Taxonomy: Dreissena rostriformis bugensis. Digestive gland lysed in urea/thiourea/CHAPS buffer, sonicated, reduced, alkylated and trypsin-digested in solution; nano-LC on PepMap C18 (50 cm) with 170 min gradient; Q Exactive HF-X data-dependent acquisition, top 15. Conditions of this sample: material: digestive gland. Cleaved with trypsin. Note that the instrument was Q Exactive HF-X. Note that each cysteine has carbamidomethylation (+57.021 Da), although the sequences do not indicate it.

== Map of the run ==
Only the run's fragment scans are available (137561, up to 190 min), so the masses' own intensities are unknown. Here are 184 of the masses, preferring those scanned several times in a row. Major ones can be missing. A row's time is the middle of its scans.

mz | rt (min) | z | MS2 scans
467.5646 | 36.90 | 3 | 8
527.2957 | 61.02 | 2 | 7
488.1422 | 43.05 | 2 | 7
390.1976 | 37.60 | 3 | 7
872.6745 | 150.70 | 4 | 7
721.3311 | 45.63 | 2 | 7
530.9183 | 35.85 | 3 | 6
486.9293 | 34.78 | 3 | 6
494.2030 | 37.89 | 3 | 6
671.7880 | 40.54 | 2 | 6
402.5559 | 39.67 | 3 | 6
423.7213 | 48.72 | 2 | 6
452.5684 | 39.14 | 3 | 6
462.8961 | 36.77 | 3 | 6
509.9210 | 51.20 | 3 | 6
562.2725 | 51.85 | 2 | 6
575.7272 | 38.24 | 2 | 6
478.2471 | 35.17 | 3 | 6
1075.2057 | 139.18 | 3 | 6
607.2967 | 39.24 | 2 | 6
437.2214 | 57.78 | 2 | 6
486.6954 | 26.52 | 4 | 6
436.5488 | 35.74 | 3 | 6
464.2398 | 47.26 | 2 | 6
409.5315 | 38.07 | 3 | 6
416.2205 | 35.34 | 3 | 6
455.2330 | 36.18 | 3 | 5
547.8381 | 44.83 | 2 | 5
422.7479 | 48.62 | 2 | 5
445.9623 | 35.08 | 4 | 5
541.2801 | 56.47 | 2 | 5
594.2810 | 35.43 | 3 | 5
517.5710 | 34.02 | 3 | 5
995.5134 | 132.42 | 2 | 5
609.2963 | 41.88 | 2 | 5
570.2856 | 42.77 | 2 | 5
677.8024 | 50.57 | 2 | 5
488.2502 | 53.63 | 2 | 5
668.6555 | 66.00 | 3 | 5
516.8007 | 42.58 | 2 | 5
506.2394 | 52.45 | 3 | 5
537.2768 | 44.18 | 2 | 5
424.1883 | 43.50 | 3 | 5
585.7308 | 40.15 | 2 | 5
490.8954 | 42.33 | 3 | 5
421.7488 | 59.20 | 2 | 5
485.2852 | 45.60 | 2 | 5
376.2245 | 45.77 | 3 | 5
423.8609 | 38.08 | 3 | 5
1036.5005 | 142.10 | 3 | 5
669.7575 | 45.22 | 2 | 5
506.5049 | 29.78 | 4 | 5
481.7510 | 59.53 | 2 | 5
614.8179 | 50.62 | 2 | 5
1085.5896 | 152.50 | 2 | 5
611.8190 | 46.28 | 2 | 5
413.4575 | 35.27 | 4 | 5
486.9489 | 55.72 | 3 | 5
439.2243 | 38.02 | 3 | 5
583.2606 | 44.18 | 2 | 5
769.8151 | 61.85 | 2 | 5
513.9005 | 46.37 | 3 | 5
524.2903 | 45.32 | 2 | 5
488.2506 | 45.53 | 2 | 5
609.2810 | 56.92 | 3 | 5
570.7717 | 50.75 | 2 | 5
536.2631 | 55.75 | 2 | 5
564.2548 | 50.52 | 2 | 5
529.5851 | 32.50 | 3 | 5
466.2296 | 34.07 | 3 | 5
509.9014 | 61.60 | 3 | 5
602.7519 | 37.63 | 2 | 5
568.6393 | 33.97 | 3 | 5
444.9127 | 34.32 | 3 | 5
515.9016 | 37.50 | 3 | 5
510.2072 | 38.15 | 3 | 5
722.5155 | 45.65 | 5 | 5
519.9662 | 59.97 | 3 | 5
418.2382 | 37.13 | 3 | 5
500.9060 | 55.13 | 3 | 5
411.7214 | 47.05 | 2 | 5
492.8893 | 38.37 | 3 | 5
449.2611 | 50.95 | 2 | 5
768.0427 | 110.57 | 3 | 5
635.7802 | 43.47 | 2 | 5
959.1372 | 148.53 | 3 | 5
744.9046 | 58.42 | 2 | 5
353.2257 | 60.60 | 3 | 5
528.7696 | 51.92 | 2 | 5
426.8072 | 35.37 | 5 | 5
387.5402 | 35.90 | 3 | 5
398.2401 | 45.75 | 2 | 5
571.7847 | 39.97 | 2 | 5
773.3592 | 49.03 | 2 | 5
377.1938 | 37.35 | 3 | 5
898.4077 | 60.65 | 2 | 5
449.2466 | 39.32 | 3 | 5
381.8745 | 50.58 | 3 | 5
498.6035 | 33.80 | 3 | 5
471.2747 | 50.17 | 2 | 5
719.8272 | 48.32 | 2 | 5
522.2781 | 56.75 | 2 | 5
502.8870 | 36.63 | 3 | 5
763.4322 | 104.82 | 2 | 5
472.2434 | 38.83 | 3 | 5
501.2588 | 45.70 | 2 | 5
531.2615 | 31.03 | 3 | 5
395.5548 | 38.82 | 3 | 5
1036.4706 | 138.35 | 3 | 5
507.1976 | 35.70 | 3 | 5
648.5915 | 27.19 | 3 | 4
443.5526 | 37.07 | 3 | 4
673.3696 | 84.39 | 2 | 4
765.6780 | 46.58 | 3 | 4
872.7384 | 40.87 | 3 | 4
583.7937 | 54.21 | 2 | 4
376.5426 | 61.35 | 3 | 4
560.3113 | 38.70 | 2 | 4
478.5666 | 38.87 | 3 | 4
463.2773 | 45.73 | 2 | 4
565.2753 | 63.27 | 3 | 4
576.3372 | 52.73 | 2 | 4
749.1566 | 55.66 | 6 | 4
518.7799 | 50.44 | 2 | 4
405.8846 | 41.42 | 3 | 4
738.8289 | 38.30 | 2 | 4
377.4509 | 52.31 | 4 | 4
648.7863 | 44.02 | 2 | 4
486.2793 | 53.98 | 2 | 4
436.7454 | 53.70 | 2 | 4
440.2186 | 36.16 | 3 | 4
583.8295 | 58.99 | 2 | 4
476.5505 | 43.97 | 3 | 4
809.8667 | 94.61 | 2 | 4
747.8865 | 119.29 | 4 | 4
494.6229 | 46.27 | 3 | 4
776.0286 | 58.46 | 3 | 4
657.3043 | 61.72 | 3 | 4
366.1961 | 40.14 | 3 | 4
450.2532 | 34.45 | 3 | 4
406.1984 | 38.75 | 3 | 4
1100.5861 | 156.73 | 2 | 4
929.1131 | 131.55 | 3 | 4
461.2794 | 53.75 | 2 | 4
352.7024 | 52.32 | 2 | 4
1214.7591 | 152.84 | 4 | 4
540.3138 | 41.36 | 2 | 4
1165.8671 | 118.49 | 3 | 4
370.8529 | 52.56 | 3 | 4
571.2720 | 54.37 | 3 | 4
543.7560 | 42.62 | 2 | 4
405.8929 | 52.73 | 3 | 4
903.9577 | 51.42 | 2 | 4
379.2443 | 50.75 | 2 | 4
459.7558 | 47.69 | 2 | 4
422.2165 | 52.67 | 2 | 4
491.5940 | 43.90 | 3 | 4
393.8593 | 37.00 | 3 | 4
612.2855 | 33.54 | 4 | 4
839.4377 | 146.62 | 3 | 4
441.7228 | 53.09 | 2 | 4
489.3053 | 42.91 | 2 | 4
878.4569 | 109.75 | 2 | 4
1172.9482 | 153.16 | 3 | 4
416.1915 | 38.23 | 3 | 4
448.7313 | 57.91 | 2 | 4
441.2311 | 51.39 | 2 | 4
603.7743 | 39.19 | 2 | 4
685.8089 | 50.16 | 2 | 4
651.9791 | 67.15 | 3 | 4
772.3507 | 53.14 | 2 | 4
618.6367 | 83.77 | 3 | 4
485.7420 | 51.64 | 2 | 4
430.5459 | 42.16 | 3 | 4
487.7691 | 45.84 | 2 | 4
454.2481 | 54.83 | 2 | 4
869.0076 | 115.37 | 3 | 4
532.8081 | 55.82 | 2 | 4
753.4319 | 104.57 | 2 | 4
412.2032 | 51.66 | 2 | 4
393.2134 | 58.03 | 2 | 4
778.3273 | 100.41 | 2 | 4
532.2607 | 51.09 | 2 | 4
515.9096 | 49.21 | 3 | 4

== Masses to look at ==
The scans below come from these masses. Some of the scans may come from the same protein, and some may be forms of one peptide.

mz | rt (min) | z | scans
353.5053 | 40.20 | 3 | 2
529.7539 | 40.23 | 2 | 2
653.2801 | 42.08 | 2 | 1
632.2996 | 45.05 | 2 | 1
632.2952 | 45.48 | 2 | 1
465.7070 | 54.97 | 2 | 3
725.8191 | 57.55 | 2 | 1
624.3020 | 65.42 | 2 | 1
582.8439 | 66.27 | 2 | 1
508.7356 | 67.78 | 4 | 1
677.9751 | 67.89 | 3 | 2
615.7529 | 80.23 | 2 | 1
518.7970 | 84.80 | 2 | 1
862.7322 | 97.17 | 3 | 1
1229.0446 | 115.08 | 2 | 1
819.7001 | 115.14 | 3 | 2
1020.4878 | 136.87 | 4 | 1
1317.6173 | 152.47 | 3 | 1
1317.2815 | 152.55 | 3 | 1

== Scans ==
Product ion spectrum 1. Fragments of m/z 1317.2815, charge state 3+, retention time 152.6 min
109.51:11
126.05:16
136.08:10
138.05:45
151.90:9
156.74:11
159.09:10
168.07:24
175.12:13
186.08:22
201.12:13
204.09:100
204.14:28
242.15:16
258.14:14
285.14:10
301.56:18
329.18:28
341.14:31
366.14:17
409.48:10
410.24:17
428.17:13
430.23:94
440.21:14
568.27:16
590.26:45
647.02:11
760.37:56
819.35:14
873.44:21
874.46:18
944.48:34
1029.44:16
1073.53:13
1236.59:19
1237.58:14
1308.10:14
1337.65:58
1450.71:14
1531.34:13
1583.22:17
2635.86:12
Call: AGISPDQVQVVELHDCFSCN[+0.9840]ELITYEALGLCPEGK
Match confidence: 40%
Not ruled out: AGISPDQVQVVELHDCFSCNELITYEALGLCPEGK picked at isotope +1 (20%); AGISPDQVQ[+0.9840]VVELHDCFSCNELITYEALGLCPEGK (15%); AGISPDQ[+0.9840]VQVVELHDCFSCNELITYEALGLCPEGK (10%)
What each peak is, taking the likeliest candidate: 136.08 Y immonium, 201.12 internal IS, 204.14 y2, 242.15 b3, 258.14 internal GIS, 329.18 b4, 341.14 internal PDQ, 428.17 internal SPDQ, 430.23 y4, 440.21 internal PDQV, 568.27 internal PDQVQ, 590.26 y5, 760.37 y7, 873.44 y8, 944.48 y9, 1073.53 y10, 1236.59 y11, 1337.65 y12, 1450.71 y13, 1583.22 y27-NH3^2

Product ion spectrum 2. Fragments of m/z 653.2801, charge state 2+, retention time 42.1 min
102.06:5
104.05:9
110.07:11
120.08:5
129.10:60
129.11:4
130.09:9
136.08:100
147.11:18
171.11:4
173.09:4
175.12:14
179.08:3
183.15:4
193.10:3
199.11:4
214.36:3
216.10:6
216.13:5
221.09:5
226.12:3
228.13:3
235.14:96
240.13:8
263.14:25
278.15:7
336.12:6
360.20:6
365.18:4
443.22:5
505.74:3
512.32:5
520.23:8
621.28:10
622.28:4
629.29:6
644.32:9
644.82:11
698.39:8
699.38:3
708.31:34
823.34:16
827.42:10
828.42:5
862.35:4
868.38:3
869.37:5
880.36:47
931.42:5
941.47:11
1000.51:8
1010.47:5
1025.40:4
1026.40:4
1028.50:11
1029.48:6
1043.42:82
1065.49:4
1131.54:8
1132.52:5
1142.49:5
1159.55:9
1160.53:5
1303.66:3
Call: YVYGDSTCGQR
Match confidence: 99%
Not ruled out: nothing close
What each peak is: 129.11 R immonium, 136.08 Y immonium, 175.12 y1, 193.10 internal YG-CO, 221.09 internal YG, 235.14 a2, 263.14 b2, 336.12 internal YGD, 360.20 y3, 520.23 y4, 621.28 y5, 708.31 y6, 823.34 y7, 862.35 y8-H2O, 880.36 y8, 1025.40 y9-H2O, 1026.40 y9-NH3, 1043.42 y9, 1142.49 y10

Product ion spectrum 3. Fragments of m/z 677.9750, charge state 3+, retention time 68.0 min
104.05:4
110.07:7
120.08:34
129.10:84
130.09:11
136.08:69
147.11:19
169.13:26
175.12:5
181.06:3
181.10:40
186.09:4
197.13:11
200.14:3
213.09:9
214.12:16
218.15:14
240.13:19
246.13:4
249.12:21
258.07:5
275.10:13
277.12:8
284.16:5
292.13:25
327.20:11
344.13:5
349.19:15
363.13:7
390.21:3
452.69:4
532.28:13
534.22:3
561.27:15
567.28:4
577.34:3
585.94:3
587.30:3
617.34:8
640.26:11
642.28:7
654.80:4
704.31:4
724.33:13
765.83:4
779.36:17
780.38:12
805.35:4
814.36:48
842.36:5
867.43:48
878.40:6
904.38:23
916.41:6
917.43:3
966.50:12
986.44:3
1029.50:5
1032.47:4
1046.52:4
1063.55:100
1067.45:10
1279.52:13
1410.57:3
Call: FEKPGSREDFDYPDMAK
Match confidence: 99%
Not ruled out: nothing close
What each peak is: 104.05 M immonium, 120.08 F immonium, 129.10 y1-H2O, 130.09 y1-NH3, 136.08 Y immonium, 147.11 y1, 200.14 y2-H2O, 218.15 y2, 249.12 a2, 277.12 b2, 344.13 internal PDM, 349.19 y3, 561.27 y5, 585.94 y15^3, 642.28 internal PGSRED, 654.80 b11^2, 724.33 y6, 765.83 y13^2, 805.35 y14-H2O^2, 814.36 y14^2, 842.36 b14^2, 878.40 y15^2, 986.44 y8

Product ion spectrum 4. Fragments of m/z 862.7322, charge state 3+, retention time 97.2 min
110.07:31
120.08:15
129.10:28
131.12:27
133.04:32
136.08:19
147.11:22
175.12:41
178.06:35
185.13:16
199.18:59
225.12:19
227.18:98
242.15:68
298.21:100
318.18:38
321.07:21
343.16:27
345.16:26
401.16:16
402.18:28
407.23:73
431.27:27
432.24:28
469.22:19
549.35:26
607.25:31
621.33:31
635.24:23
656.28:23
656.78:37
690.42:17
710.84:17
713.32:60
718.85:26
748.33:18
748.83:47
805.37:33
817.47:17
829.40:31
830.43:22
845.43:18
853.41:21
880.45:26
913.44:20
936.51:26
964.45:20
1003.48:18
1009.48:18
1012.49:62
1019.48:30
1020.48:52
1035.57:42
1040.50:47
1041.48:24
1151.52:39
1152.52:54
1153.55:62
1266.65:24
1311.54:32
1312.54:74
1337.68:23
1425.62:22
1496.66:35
Call: LQCCPTSDGSAAAILCSEDFVRK picked at isotope +1
Match confidence: 99%
Not ruled out: nothing close
What each peak is: 120.08 F immonium, 129.10 y1-H2O, 133.04 C(cam) immonium, 147.11 y1, 225.12 b2-NH3, 242.15 b2, 298.21 internal AIL, 401.16 internal PTSD, 402.18 b3, 549.35 y4, 880.45 y7, 913.44 y17^2, 1003.48 y19-H2O^2, 1012.49 y19^2, 1153.55 y9, 1266.65 y10, 1337.68 y11

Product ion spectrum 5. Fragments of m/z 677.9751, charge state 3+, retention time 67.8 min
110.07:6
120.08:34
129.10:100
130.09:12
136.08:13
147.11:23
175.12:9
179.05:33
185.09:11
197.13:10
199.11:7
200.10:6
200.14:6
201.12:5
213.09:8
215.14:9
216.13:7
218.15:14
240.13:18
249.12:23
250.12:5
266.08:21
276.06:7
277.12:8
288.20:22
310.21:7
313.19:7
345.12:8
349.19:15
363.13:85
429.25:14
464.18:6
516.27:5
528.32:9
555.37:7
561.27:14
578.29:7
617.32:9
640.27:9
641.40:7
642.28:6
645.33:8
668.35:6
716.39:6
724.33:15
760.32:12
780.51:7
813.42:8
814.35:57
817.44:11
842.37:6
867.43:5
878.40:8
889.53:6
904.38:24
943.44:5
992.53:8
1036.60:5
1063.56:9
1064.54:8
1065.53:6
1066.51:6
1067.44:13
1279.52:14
The same precursor as scan 3 and at about the same time. The peaks in common include scan 3's b14^2, y1, y2, y3, y5, y6, y14^2 and y15^2.
Call: FEKPGSREDFDYPDMAK
Match confidence: 90%
Not ruled out: nothing close
What each peak is: 120.08 F immonium, 129.10 y1-H2O, 130.09 y1-NH3, 136.08 Y immonium, 147.11 y1, 200.14 y2-H2O, 201.12 y2-NH3, 218.15 y2, 249.12 a2, 277.12 b2, 349.19 y3, 561.27 y5, 642.28 internal PGSRED, 724.33 y6, 814.35 y14^2, 842.37 b14^2, 878.40 y15^2

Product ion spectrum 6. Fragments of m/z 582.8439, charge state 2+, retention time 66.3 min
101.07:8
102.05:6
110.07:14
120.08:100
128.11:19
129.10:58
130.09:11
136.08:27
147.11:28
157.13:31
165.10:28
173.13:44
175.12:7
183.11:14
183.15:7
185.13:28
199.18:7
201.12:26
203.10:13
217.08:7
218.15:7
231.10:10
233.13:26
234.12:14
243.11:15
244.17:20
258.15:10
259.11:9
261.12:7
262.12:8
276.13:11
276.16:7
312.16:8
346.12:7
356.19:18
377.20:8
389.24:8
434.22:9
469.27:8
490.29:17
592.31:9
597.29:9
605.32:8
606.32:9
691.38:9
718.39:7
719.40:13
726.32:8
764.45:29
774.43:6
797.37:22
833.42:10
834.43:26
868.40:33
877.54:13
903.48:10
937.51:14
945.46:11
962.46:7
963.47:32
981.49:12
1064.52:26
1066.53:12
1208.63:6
Call: KVFVVGVGMTK
Match confidence: 85%
Not ruled out: something unlisted (15%)
What each peak is: 120.08 F immonium, 129.10 y1-H2O, 130.09 y1-NH3, 147.11 y1, 592.31 y6, 691.38 y7, 937.51 y9

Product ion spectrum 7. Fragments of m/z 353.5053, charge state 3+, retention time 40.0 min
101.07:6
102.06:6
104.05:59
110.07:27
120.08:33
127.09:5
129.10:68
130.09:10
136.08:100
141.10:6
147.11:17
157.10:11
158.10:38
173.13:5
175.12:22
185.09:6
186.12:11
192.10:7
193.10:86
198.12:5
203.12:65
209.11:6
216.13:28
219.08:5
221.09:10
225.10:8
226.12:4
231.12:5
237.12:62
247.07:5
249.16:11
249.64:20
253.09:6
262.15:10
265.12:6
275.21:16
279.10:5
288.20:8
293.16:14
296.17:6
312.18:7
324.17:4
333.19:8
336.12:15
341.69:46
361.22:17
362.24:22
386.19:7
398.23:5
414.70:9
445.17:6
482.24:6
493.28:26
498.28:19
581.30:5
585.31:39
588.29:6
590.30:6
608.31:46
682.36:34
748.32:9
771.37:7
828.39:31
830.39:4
Call: MVGYDMSKK
Match confidence: 99%
Not ruled out: nothing close
What each peak is: 104.05 M immonium, 129.10 y1-H2O, 130.09 y1-NH3, 136.08 Y immonium, 147.11 y1, 203.12 a2, 231.12 b2, 275.21 y2, 336.12 internal GYD, 362.24 y3, 386.19 y6^2, 414.70 y7^2, 493.28 y4, 590.30 y5-H2O, 608.31 y5, 771.37 y6, 828.39 y7

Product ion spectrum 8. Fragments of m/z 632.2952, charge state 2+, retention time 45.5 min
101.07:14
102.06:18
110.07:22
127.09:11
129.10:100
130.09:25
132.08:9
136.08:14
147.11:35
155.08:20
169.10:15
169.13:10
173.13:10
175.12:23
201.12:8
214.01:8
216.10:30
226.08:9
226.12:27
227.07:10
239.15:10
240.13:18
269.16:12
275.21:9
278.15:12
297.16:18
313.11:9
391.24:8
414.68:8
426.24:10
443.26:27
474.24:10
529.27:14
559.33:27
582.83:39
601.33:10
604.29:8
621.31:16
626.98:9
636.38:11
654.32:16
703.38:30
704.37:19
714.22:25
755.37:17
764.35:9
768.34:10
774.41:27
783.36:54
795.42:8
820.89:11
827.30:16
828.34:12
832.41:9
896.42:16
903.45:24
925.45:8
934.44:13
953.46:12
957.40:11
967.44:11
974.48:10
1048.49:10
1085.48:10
Call: GPAAAQM[+15.9949]FGNAGR
Match confidence: 90%
Not ruled out: nothing close
What each peak is: 101.07 Q immonium, 127.09 a2, 155.08 b2, 175.12 y1, 226.12 b3, 269.16 a4, 297.16 b4, 474.24 y5, 604.29 y6-NH3, 621.31 y6, 768.34 y7, 832.41 y8-CH4SO, 967.44 y9, 974.48 y10-CH4SO

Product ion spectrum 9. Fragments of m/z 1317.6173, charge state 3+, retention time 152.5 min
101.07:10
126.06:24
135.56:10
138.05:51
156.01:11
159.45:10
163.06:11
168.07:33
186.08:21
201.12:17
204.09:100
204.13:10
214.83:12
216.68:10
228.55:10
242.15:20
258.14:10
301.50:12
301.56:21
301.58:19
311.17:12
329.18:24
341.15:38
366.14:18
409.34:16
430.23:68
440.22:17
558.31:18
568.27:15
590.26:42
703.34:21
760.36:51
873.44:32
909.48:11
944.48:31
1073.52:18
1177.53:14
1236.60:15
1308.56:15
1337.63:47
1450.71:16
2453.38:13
Call: AGISPDQVQVVELHDCFSCNELITYEALGLCPEGK picked at isotope +2
Match confidence: 40%
Not ruled out: AGISPDQVQVVELHDCFSCN[+0.9840]ELITYEALGLCPEGK picked at isotope +1 (30%); AGISPDQVQ[+0.9840]VVELHDCFSCNELITYEALGLCPEGK picked at isotope +1 (10%); AGISPDQ[+0.9840]VQVVELHDCFSCNELITYEALGLCPEGK picked at isotope +1 (10%)
What each peak is, taking the likeliest candidate: 101.07 a2, 201.12 internal IS, 204.13 y2, 242.15 b3, 258.14 internal GIS, 311.17 b4-H2O, 329.18 b4, 341.15 internal PDQ, 430.23 y4, 568.27 internal PDQVQ, 590.26 y5, 703.34 y6, 760.36 y7, 873.44 y8, 944.48 y9, 1073.52 y10, 1236.60 y11, 1337.63 y12, 1450.71 y13

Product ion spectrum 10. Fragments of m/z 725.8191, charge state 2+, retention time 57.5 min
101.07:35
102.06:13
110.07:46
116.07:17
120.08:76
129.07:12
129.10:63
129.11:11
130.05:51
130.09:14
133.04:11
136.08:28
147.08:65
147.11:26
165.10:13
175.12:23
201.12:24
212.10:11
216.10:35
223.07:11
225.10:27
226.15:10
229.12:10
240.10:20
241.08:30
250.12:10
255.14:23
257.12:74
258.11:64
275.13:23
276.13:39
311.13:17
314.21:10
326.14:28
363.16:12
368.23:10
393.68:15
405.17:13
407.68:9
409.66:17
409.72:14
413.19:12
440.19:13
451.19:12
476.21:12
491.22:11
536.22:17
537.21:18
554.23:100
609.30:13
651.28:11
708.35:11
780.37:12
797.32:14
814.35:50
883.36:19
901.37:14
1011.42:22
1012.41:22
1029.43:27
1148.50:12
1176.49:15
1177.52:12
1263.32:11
Call: HSTNNPYSQFQQ
Match confidence: 99%
Not ruled out: nothing close
What each peak is: 101.07 Q immonium, 110.07 H immonium, 120.08 F immonium, 129.07 y1-H2O, 130.05 y1-NH3, 136.08 Y immonium, 147.08 y1, 212.10 internal NP, 216.10 internal TN, 225.10 b2, 257.12 y2-H2O, 258.11 y2-NH3, 275.13 y2, 276.13 internal QF, 326.14 b3, 363.16 internal SQF, 405.17 y3-NH3, 407.68 b7^2, 440.19 b4, 451.19 b8^2, 476.21 internal PYSQ, 491.22 internal SQFQ, 536.22 b5-H2O, 537.21 b5-NH3, 554.23 b5, 651.28 b6, 797.32 b7-NH3, 814.35 b7, 883.36 b8-H2O, 901.37 b8, 1011.42 b9-H2O, 1012.41 b9-NH3, 1029.43 b9, 1148.50 a10, 1176.49 b10

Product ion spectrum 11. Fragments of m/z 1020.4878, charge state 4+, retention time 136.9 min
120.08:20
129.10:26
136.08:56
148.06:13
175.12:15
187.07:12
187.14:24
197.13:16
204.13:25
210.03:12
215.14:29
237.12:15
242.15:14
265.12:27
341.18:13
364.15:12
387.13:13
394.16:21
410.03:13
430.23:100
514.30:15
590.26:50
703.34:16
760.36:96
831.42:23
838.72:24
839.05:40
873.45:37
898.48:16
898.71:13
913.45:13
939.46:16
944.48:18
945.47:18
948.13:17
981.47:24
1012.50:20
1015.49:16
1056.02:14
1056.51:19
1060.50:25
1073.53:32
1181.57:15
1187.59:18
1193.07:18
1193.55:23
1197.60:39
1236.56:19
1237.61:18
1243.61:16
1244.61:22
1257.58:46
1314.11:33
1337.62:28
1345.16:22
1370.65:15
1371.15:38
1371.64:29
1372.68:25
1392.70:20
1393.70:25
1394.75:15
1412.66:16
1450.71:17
Call: KAGISPDQVQVVELHDCFSCNELITYEALGLCPEGK picked at isotope +2
Match confidence: 80%
Not ruled out: something unlisted (20%)
What each peak is: 120.08 b3-H2O^2, 129.10 y1-H2O, 136.08 Y immonium, 187.07 internal EG, 187.14 internal IT-CO, 197.13 internal IT-H2O, 204.13 y2, 215.14 internal IT, 237.12 internal TY-CO, 242.15 internal AGI, 265.12 internal TY, 364.15 internal YEA, 387.13 internal CPE, 394.16 internal TYE, 430.23 y4, 590.26 y5, 703.34 y6, 760.36 y7, 838.72 b22^3, 839.05 b22^3 isotope, 873.45 y8, 944.48 y9, 1012.50 b18^2, 1015.49 p-H2O^4, 1056.02 b19^2, 1056.51 y10-NH3, 1073.53 y10, 1193.07 b21^2, 1236.56 y32^3, 1257.58 b22^2, 1314.11 b23^2, 1337.62 y12, 1370.65 b24^2, 1371.15 b24^2 isotope, 1412.66 b25-NH3^2, 1450.71 y13

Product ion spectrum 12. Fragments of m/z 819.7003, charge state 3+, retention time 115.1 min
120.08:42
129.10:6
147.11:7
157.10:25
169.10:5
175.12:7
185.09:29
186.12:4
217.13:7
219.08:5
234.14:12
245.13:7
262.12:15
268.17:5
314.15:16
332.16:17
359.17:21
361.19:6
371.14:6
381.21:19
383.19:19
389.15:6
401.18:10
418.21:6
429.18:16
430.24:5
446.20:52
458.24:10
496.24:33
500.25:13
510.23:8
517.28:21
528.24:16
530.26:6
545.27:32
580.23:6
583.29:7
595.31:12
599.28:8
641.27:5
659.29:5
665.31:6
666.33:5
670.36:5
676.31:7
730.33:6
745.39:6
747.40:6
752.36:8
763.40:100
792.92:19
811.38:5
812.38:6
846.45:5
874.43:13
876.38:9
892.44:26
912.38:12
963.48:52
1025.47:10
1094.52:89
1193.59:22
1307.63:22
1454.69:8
Call: LQCCPTSDGSAAAILCSEDFVR
Match confidence: 60%
Not ruled out: something unlisted (40%)
What each peak is: 120.08 F immonium, 175.12 y1, 665.31 y5, 752.36 y6, 912.38 y7, 1025.47 y8

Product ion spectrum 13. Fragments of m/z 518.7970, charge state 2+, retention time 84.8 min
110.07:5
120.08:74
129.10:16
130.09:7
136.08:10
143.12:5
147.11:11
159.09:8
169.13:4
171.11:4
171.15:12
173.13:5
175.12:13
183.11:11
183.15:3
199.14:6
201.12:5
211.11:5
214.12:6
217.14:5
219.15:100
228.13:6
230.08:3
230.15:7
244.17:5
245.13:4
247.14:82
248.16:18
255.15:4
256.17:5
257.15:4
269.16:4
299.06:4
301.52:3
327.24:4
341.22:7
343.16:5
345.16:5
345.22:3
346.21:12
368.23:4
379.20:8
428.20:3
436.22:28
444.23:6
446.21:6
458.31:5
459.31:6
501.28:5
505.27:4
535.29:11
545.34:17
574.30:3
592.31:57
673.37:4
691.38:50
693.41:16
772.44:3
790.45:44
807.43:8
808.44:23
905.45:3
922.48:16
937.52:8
Against scan 6, this peptide measures about 128.09 Da lighter. Recurring here: that scan's y1, y6, y7 and y9.
Call: VFVVGVGMTK
Match confidence: 99%
Not ruled out: nothing close
What each peak is: 120.08 F immonium, 129.10 y1-H2O, 130.09 y1-NH3, 147.11 y1, 171.15 internal VV-CO, 199.14 internal VV, 214.12 internal GVG, 219.15 a2, 230.15 y2-H2O, 247.14 b2, 248.16 y2, 256.17 internal VVG, 345.16 internal GVGM, 346.21 b3, 379.20 y3, 436.22 y4, 535.29 y5, 574.30 y6-H2O, 592.31 y6, 673.37 y7-H2O, 691.38 y7, 772.44 y8-H2O, 790.45 y8, 937.52 y9

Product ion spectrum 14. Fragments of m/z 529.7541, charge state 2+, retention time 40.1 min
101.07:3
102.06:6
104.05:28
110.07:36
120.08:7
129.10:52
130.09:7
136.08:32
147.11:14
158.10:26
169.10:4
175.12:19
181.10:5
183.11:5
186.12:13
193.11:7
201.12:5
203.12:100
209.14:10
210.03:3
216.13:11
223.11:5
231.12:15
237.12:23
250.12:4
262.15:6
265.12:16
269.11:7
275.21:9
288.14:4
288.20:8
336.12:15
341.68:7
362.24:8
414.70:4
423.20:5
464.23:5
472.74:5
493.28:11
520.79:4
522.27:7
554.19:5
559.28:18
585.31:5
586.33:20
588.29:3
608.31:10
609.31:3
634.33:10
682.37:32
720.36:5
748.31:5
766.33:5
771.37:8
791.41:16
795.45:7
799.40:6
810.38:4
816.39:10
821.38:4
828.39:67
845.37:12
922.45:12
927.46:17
Same neutral mass as scan 7, at another charge and at about the same time. Shared peaks include that scan's y1, y2, y3, y4, y5, y6, y7 and y7^2.
Call: MVGYDMSKK
Match confidence: 99%
Not ruled out: nothing close
What each peak is: 104.05 M immonium, 129.10 y1-H2O, 130.09 y1-NH3, 136.08 Y immonium, 147.11 y1, 203.12 a2, 216.13 internal SK, 231.12 b2, 275.21 y2, 288.14 b3, 336.12 internal GYD, 362.24 y3, 414.70 y7^2, 464.23 y8^2, 493.28 y4, 608.31 y5, 771.37 y6, 810.38 y7-H2O, 828.39 y7, 927.46 y8

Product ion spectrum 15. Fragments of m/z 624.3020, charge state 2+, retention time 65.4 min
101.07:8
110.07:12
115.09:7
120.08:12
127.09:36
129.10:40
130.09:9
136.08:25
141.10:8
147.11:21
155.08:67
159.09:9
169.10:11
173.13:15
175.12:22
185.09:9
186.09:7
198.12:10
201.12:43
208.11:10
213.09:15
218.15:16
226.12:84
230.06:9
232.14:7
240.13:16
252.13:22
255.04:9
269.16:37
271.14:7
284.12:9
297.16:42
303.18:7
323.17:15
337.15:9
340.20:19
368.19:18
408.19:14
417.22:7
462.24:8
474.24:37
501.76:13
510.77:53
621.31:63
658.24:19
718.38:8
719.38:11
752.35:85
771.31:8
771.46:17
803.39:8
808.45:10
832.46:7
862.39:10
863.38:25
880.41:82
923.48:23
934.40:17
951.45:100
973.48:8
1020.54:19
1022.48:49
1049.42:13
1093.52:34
Compared with scan 8, this peptide measures about 15.99 Da lighter. Shared peaks include scan 8's b2, b3, b4, y1, y5 and y6. Shifted by that mass: scan 8's y7 to 752.35, y9 to 951.45.
Call: GPAAAQMFGNAGR
Match confidence: 99%
Not ruled out: nothing close
What each peak is: 101.07 Q immonium, 120.08 F immonium, 127.09 a2, 141.10 internal PA-CO, 155.08 b2, 169.10 internal PA, 175.12 y1, 186.09 internal NA, 198.12 a3, 208.11 b3-H2O, 226.12 b3, 232.14 y2, 240.13 internal PAA, 269.16 a4, 271.14 internal AAQ, 297.16 b4, 303.18 y3, 340.20 a5, 368.19 b5, 417.22 y4, 474.24 y5, 621.31 y6, 752.35 y7, 863.38 y8-NH3, 880.41 y8, 951.45 y9, 1022.48 y10, 1093.52 y11

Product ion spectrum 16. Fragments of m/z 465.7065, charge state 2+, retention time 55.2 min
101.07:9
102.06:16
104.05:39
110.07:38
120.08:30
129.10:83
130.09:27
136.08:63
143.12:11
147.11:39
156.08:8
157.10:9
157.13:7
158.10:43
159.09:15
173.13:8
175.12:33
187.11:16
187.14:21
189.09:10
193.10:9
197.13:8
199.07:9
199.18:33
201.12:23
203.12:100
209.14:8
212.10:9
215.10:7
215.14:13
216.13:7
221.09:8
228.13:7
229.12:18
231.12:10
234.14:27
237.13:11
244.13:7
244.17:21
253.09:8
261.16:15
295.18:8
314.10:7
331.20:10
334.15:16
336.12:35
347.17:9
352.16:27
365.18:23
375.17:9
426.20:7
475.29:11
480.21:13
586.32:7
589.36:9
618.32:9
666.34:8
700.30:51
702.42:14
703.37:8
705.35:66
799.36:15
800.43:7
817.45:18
Against scan 14, this peptide measures about 128.10 Da lighter. Shared peaks include scan 14's b2 and y1. Moved by the same mass: scan 14's y3 to 234.14 (y2 here), y4 to 365.18 (y3 here), y5 to 480.21 (y4 here), y7 to 700.30 (y6 here), y8 to 799.36 (y7 here).
Call: MVGYDMSK
Match confidence: 99%
Not ruled out: nothing close
What each peak is: 104.05 M immonium, 129.10 y1-H2O, 130.09 y1-NH3, 136.08 Y immonium, 147.11 y1, 203.12 a2, 216.13 y2-H2O, 231.12 b2, 234.14 y2, 336.12 internal GYD, 347.17 y3-H2O, 365.18 y3, 480.21 y4, 700.30 y6, 799.36 y7

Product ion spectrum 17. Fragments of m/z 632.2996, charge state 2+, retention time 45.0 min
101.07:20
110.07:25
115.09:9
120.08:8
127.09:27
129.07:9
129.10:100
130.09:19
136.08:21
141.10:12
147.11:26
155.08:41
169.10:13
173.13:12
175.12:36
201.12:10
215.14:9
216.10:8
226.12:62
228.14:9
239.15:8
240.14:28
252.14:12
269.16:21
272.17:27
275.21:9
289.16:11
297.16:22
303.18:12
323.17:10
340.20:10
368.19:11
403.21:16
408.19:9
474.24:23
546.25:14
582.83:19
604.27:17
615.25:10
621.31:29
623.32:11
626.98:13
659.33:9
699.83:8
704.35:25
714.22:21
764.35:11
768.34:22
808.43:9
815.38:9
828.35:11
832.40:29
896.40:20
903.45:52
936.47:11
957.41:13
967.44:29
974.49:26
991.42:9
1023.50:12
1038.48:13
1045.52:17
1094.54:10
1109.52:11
Same precursor as scan 8 and at about the same time. The peaks in common include scan 8's b2, b3, b4, y1, y5, y6, y7 and y9.
Call: GPAAAQM[+15.9949]FGNAGR
Match confidence: 99%
Not ruled out: nothing close
What each peak is: 101.07 Q immonium, 120.08 F immonium, 127.09 a2, 155.08 b2, 175.12 y1, 226.12 b3, 240.14 internal PAA, 269.16 a4, 297.16 b4, 303.18 y3, 340.20 a5, 368.19 b5, 474.24 y5, 621.31 y6, 704.35 y7-CH4SO, 768.34 y7, 832.40 y8-CH4SO, 896.40 y8, 903.45 y9-CH4SO, 967.44 y9, 974.49 y10-CH4SO, 1038.48 y10, 1045.52 y11-CH4SO, 1109.52 y11

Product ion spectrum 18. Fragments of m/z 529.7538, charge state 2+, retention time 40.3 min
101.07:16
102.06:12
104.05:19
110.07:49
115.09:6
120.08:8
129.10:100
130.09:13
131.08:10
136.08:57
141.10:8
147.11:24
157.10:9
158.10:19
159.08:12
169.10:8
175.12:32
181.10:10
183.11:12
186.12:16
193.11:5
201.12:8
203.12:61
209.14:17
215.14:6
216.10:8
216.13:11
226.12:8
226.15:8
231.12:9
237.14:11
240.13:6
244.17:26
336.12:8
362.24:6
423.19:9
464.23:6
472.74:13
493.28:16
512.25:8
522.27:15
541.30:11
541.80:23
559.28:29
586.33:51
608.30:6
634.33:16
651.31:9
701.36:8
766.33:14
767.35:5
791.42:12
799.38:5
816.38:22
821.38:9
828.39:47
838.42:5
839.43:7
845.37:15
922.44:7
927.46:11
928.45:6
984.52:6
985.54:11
The same precursor as scan 14 and at about the same time. Recurring here: scan 14's b2, y1, y3, y4, y5, y7, y8 and y8^2.
Call: MVGYDMSKK
Match confidence: 99%
Not ruled out: nothing close
What each peak is: 104.05 M immonium, 129.10 y1-H2O, 130.09 y1-NH3, 136.08 Y immonium, 147.11 y1, 203.12 a2, 231.12 b2, 336.12 internal GYD, 362.24 y3, 464.23 y8^2, 493.28 y4, 608.30 y5, 828.39 y7, 927.46 y8

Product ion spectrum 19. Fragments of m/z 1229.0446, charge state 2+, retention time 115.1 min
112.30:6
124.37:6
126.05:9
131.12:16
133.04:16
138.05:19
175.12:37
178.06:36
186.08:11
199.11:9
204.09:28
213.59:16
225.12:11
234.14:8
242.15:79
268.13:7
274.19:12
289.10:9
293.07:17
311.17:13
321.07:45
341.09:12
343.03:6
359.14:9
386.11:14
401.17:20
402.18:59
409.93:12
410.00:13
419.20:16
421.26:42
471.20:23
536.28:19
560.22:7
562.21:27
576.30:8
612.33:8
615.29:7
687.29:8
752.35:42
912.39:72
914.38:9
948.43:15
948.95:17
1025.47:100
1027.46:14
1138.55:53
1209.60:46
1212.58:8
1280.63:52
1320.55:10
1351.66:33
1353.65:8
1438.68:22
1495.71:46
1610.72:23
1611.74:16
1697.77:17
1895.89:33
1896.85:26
Call: LQCCPTSDGSAAAILCSEDFVR
Match confidence: 99%
Not ruled out: nothing close
What each peak is: 133.04 C(cam) immonium, 175.12 y1, 199.11 internal PT, 225.12 b2-NH3, 242.15 b2, 274.19 y2, 289.10 internal QC, 293.07 internal CC-CO, 321.07 internal CC, 359.14 internal CPT, 401.17 internal PTSD, 402.18 b3, 421.26 y3, 536.28 y4, 562.21 b4, 752.35 y6, 912.39 y7, 948.43 y18^2, 1025.47 y8, 1138.55 y9, 1209.60 y10, 1280.63 y11, 1351.66 y12, 1438.68 y13, 1495.71 y14, 1610.72 y15, 1697.77 y16, 1895.89 y18

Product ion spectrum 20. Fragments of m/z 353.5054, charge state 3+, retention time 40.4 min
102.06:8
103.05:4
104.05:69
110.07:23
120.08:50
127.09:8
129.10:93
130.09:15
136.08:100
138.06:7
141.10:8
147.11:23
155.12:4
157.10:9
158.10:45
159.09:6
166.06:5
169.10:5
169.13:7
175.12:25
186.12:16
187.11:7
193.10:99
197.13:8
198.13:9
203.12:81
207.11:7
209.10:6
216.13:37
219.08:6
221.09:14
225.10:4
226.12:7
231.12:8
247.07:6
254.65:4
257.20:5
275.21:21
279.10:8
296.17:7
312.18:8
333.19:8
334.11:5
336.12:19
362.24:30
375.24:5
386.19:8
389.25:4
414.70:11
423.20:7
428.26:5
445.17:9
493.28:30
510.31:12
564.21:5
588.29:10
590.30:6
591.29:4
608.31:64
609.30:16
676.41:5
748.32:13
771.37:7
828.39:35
The same precursor as scan 7 and at about the same time. Recurring here: that scan's y2, y3, y4, y5, y6, y6^2, y7 and y7^2.
Call: MVGYDMSKK
Match confidence: 99%
Not ruled out: nothing close
What each peak is: 104.05 M immonium, 129.10 y1-H2O, 130.09 y1-NH3, 136.08 Y immonium, 147.11 y1, 157.10 internal VG, 193.10 internal GY-CO, 203.12 a2, 216.13 internal SK, 219.08 internal MS, 221.09 internal GY, 231.12 b2, 247.07 internal DM, 257.20 y2-H2O, 275.21 y2, 279.10 internal YD, 334.11 internal DMS, 336.12 internal GYD, 362.24 y3, 386.19 y6^2, 414.70 y7^2, 493.28 y4, 590.30 y5-H2O, 591.29 y5-NH3, 608.31 y5, 771.37 y6, 828.39 y7

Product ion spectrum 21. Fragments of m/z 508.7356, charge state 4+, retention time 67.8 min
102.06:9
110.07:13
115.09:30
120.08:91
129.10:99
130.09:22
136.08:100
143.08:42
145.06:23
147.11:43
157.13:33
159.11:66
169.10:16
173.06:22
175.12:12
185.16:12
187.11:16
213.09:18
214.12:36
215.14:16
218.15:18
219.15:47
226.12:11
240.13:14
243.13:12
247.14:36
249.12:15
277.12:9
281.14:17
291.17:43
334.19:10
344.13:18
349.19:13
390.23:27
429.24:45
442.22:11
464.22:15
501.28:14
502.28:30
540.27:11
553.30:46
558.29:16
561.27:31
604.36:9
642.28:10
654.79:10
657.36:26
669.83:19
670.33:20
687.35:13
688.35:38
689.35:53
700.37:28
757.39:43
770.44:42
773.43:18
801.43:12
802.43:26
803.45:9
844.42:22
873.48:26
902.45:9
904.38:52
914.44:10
The same neutral mass as scan 5, at another charge and at about the same time. The peaks in common include scan 5's b2, y1, y2, y3 and y5.
Call: FEKPGSREDFDYPDMAK
Match confidence: 99%
Not ruled out: nothing close
What each peak is: 102.06 E immonium, 120.08 F immonium, 129.10 y1-H2O, 130.09 y1-NH3, 136.08 Y immonium, 147.11 y1, 218.15 y2, 249.12 a2, 277.12 b2, 281.14 y5^2, 344.13 internal PDM, 349.19 y3, 464.22 y4, 561.27 y5, 642.28 internal PGSRED, 654.79 b11^2, 914.44 b8-NH3

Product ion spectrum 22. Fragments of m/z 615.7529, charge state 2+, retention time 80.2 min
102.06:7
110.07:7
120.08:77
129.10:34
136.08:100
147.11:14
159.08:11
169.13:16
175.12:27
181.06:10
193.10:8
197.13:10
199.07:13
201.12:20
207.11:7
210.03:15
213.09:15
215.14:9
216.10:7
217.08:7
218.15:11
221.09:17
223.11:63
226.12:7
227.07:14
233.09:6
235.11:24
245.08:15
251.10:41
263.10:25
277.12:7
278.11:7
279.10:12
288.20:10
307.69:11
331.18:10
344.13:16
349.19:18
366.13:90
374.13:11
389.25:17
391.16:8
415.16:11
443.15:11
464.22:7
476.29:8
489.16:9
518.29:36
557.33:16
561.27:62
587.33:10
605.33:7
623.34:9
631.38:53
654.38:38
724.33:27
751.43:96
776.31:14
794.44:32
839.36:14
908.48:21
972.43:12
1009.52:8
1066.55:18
Against scan 3, this peptide measures about 801.41 Da lighter. The peaks in common include scan 3's y1, y2, y3, y5 and y6.
Call: EDFDYPDMAK
Match confidence: 99%
Not ruled out: nothing close
What each peak is: 102.06 a1, 120.08 F immonium, 129.10 y1-H2O, 136.08 Y immonium, 147.11 y1, 201.12 y2-NH3, 217.08 a2, 218.15 y2, 227.07 b2-H2O, 245.08 b2, 344.13 internal PDM, 349.19 y3, 374.13 b3-H2O, 415.16 internal PDMA, 464.22 y4, 489.16 b4-H2O, 561.27 y5, 724.33 y6, 839.36 y7

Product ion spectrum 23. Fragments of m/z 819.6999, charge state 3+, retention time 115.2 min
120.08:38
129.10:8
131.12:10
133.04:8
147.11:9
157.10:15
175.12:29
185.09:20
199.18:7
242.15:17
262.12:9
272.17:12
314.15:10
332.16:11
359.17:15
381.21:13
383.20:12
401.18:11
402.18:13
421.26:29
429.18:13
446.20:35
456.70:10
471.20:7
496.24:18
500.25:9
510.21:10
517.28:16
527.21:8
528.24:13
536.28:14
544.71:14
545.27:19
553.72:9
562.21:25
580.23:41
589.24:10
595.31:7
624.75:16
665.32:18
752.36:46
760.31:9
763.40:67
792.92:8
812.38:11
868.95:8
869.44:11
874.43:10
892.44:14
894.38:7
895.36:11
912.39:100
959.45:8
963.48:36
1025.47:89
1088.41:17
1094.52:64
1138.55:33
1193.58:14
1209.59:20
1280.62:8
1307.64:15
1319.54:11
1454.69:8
Same neutral mass as scan 19, in a different charge state and at about the same time. Shared peaks include that scan's y1, y3, y4, y6, y7, y8, y9 and y10.
Call: LQCCPTSDGSAAAILCSEDFVR
Match confidence: 99%
Not ruled out: nothing close
What each peak is: 120.08 F immonium, 133.04 C(cam) immonium, 175.12 y1, 242.15 b2, 402.18 b3, 421.26 y3, 456.70 y7^2, 536.28 y4, 562.21 b4, 665.32 y5, 752.36 y6, 760.31 b6, 894.38 y7-H2O, 895.36 y7-NH3, 912.39 y7, 1025.47 y8, 1088.41 b10-H2O, 1138.55 y9, 1209.59 y10, 1319.54 b13

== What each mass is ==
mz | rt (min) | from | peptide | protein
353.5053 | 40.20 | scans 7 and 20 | MVGYDMSKK | Sterol carrier protein 2 (A0A9D4HAW7)
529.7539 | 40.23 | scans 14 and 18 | MVGYDMSKK | Sterol carrier protein 2 (A0A9D4HAW7)
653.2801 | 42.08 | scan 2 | YVYGDSTCGQR | Sterol carrier protein 2 (A0A9D4HAW7)
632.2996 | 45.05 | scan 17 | GPAAAQM[+15.9949]FGNAGR | Sterol carrier protein 2 (A0A9D4HAW7)
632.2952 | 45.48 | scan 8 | GPAAAQM[+15.9949]FGNAGR | Sterol carrier protein 2 (A0A9D4HAW7)
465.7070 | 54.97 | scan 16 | MVGYDMSK | Sterol carrier protein 2 (A0A9D4HAW7)
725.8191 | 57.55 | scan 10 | HSTNNPYSQFQQ | Sterol carrier protein 2 (A0A9D4HAW7)
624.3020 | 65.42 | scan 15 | GPAAAQMFGNAGR | Sterol carrier protein 2 (A0A9D4HAW7)
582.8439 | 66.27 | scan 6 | KVFVVGVGMTK | Sterol carrier protein 2 (A0A9D4HAW7)
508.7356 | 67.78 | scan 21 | FEKPGSREDFDYPDMAK | Sterol carrier protein 2 (A0A9D4HAW7)
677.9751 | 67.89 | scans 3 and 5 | FEKPGSREDFDYPDMAK | Sterol carrier protein 2 (A0A9D4HAW7)
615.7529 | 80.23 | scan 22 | EDFDYPDMAK | Sterol carrier protein 2 (A0A9D4HAW7)
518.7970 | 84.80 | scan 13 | VFVVGVGMTK | Sterol carrier protein 2 (A0A9D4HAW7)
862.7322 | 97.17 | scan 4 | LQCCPTSDGSAAAILCSEDFVRK picked at isotope +1 | Sterol carrier protein 2 (A0A9D4HAW7)
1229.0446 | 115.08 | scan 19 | LQCCPTSDGSAAAILCSEDFVR | Sterol carrier protein 2 (A0A9D4HAW7)
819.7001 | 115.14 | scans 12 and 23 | LQCCPTSDGSAAAILCSEDFVR | Sterol carrier protein 2 (A0A9D4HAW7)
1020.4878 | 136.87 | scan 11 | KAGISPDQVQVVELHDCFSCNELITYEALGLCPEGK picked at isotope +2 (uncertain) | Sterol carrier protein 2 (A0A9D4HAW7), if the peptide is right
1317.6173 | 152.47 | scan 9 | AGISPDQVQVVELHDCFSCNELITYEALGLCPEGK picked at isotope +2 (uncertain) | Sterol carrier protein 2 (A0A9D4HAW7)
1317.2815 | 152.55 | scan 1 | AGISPDQVQVVELHDCFSCN[+0.9840]ELITYEALGLCPEGK (uncertain) | Sterol carrier protein 2 (A0A9D4HAW7)

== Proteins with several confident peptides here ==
- Scans 1, 2, 3, 4, 5, 6, 7, 8, 9, 10, 13, 14, 15, 16, 17, 18, 19, 20, 21, 22 and 23: 12 peptides of Sterol carrier protein 2 (DPMN_105058, A0A9D4HAW7, Dreissena polymorpha). These scans cover residues 4-31, 55-65, 146-158, 181-192, 212-234, 265-273 and 282-316 of its 532 residues. Scans 11 and 12 may belong here too.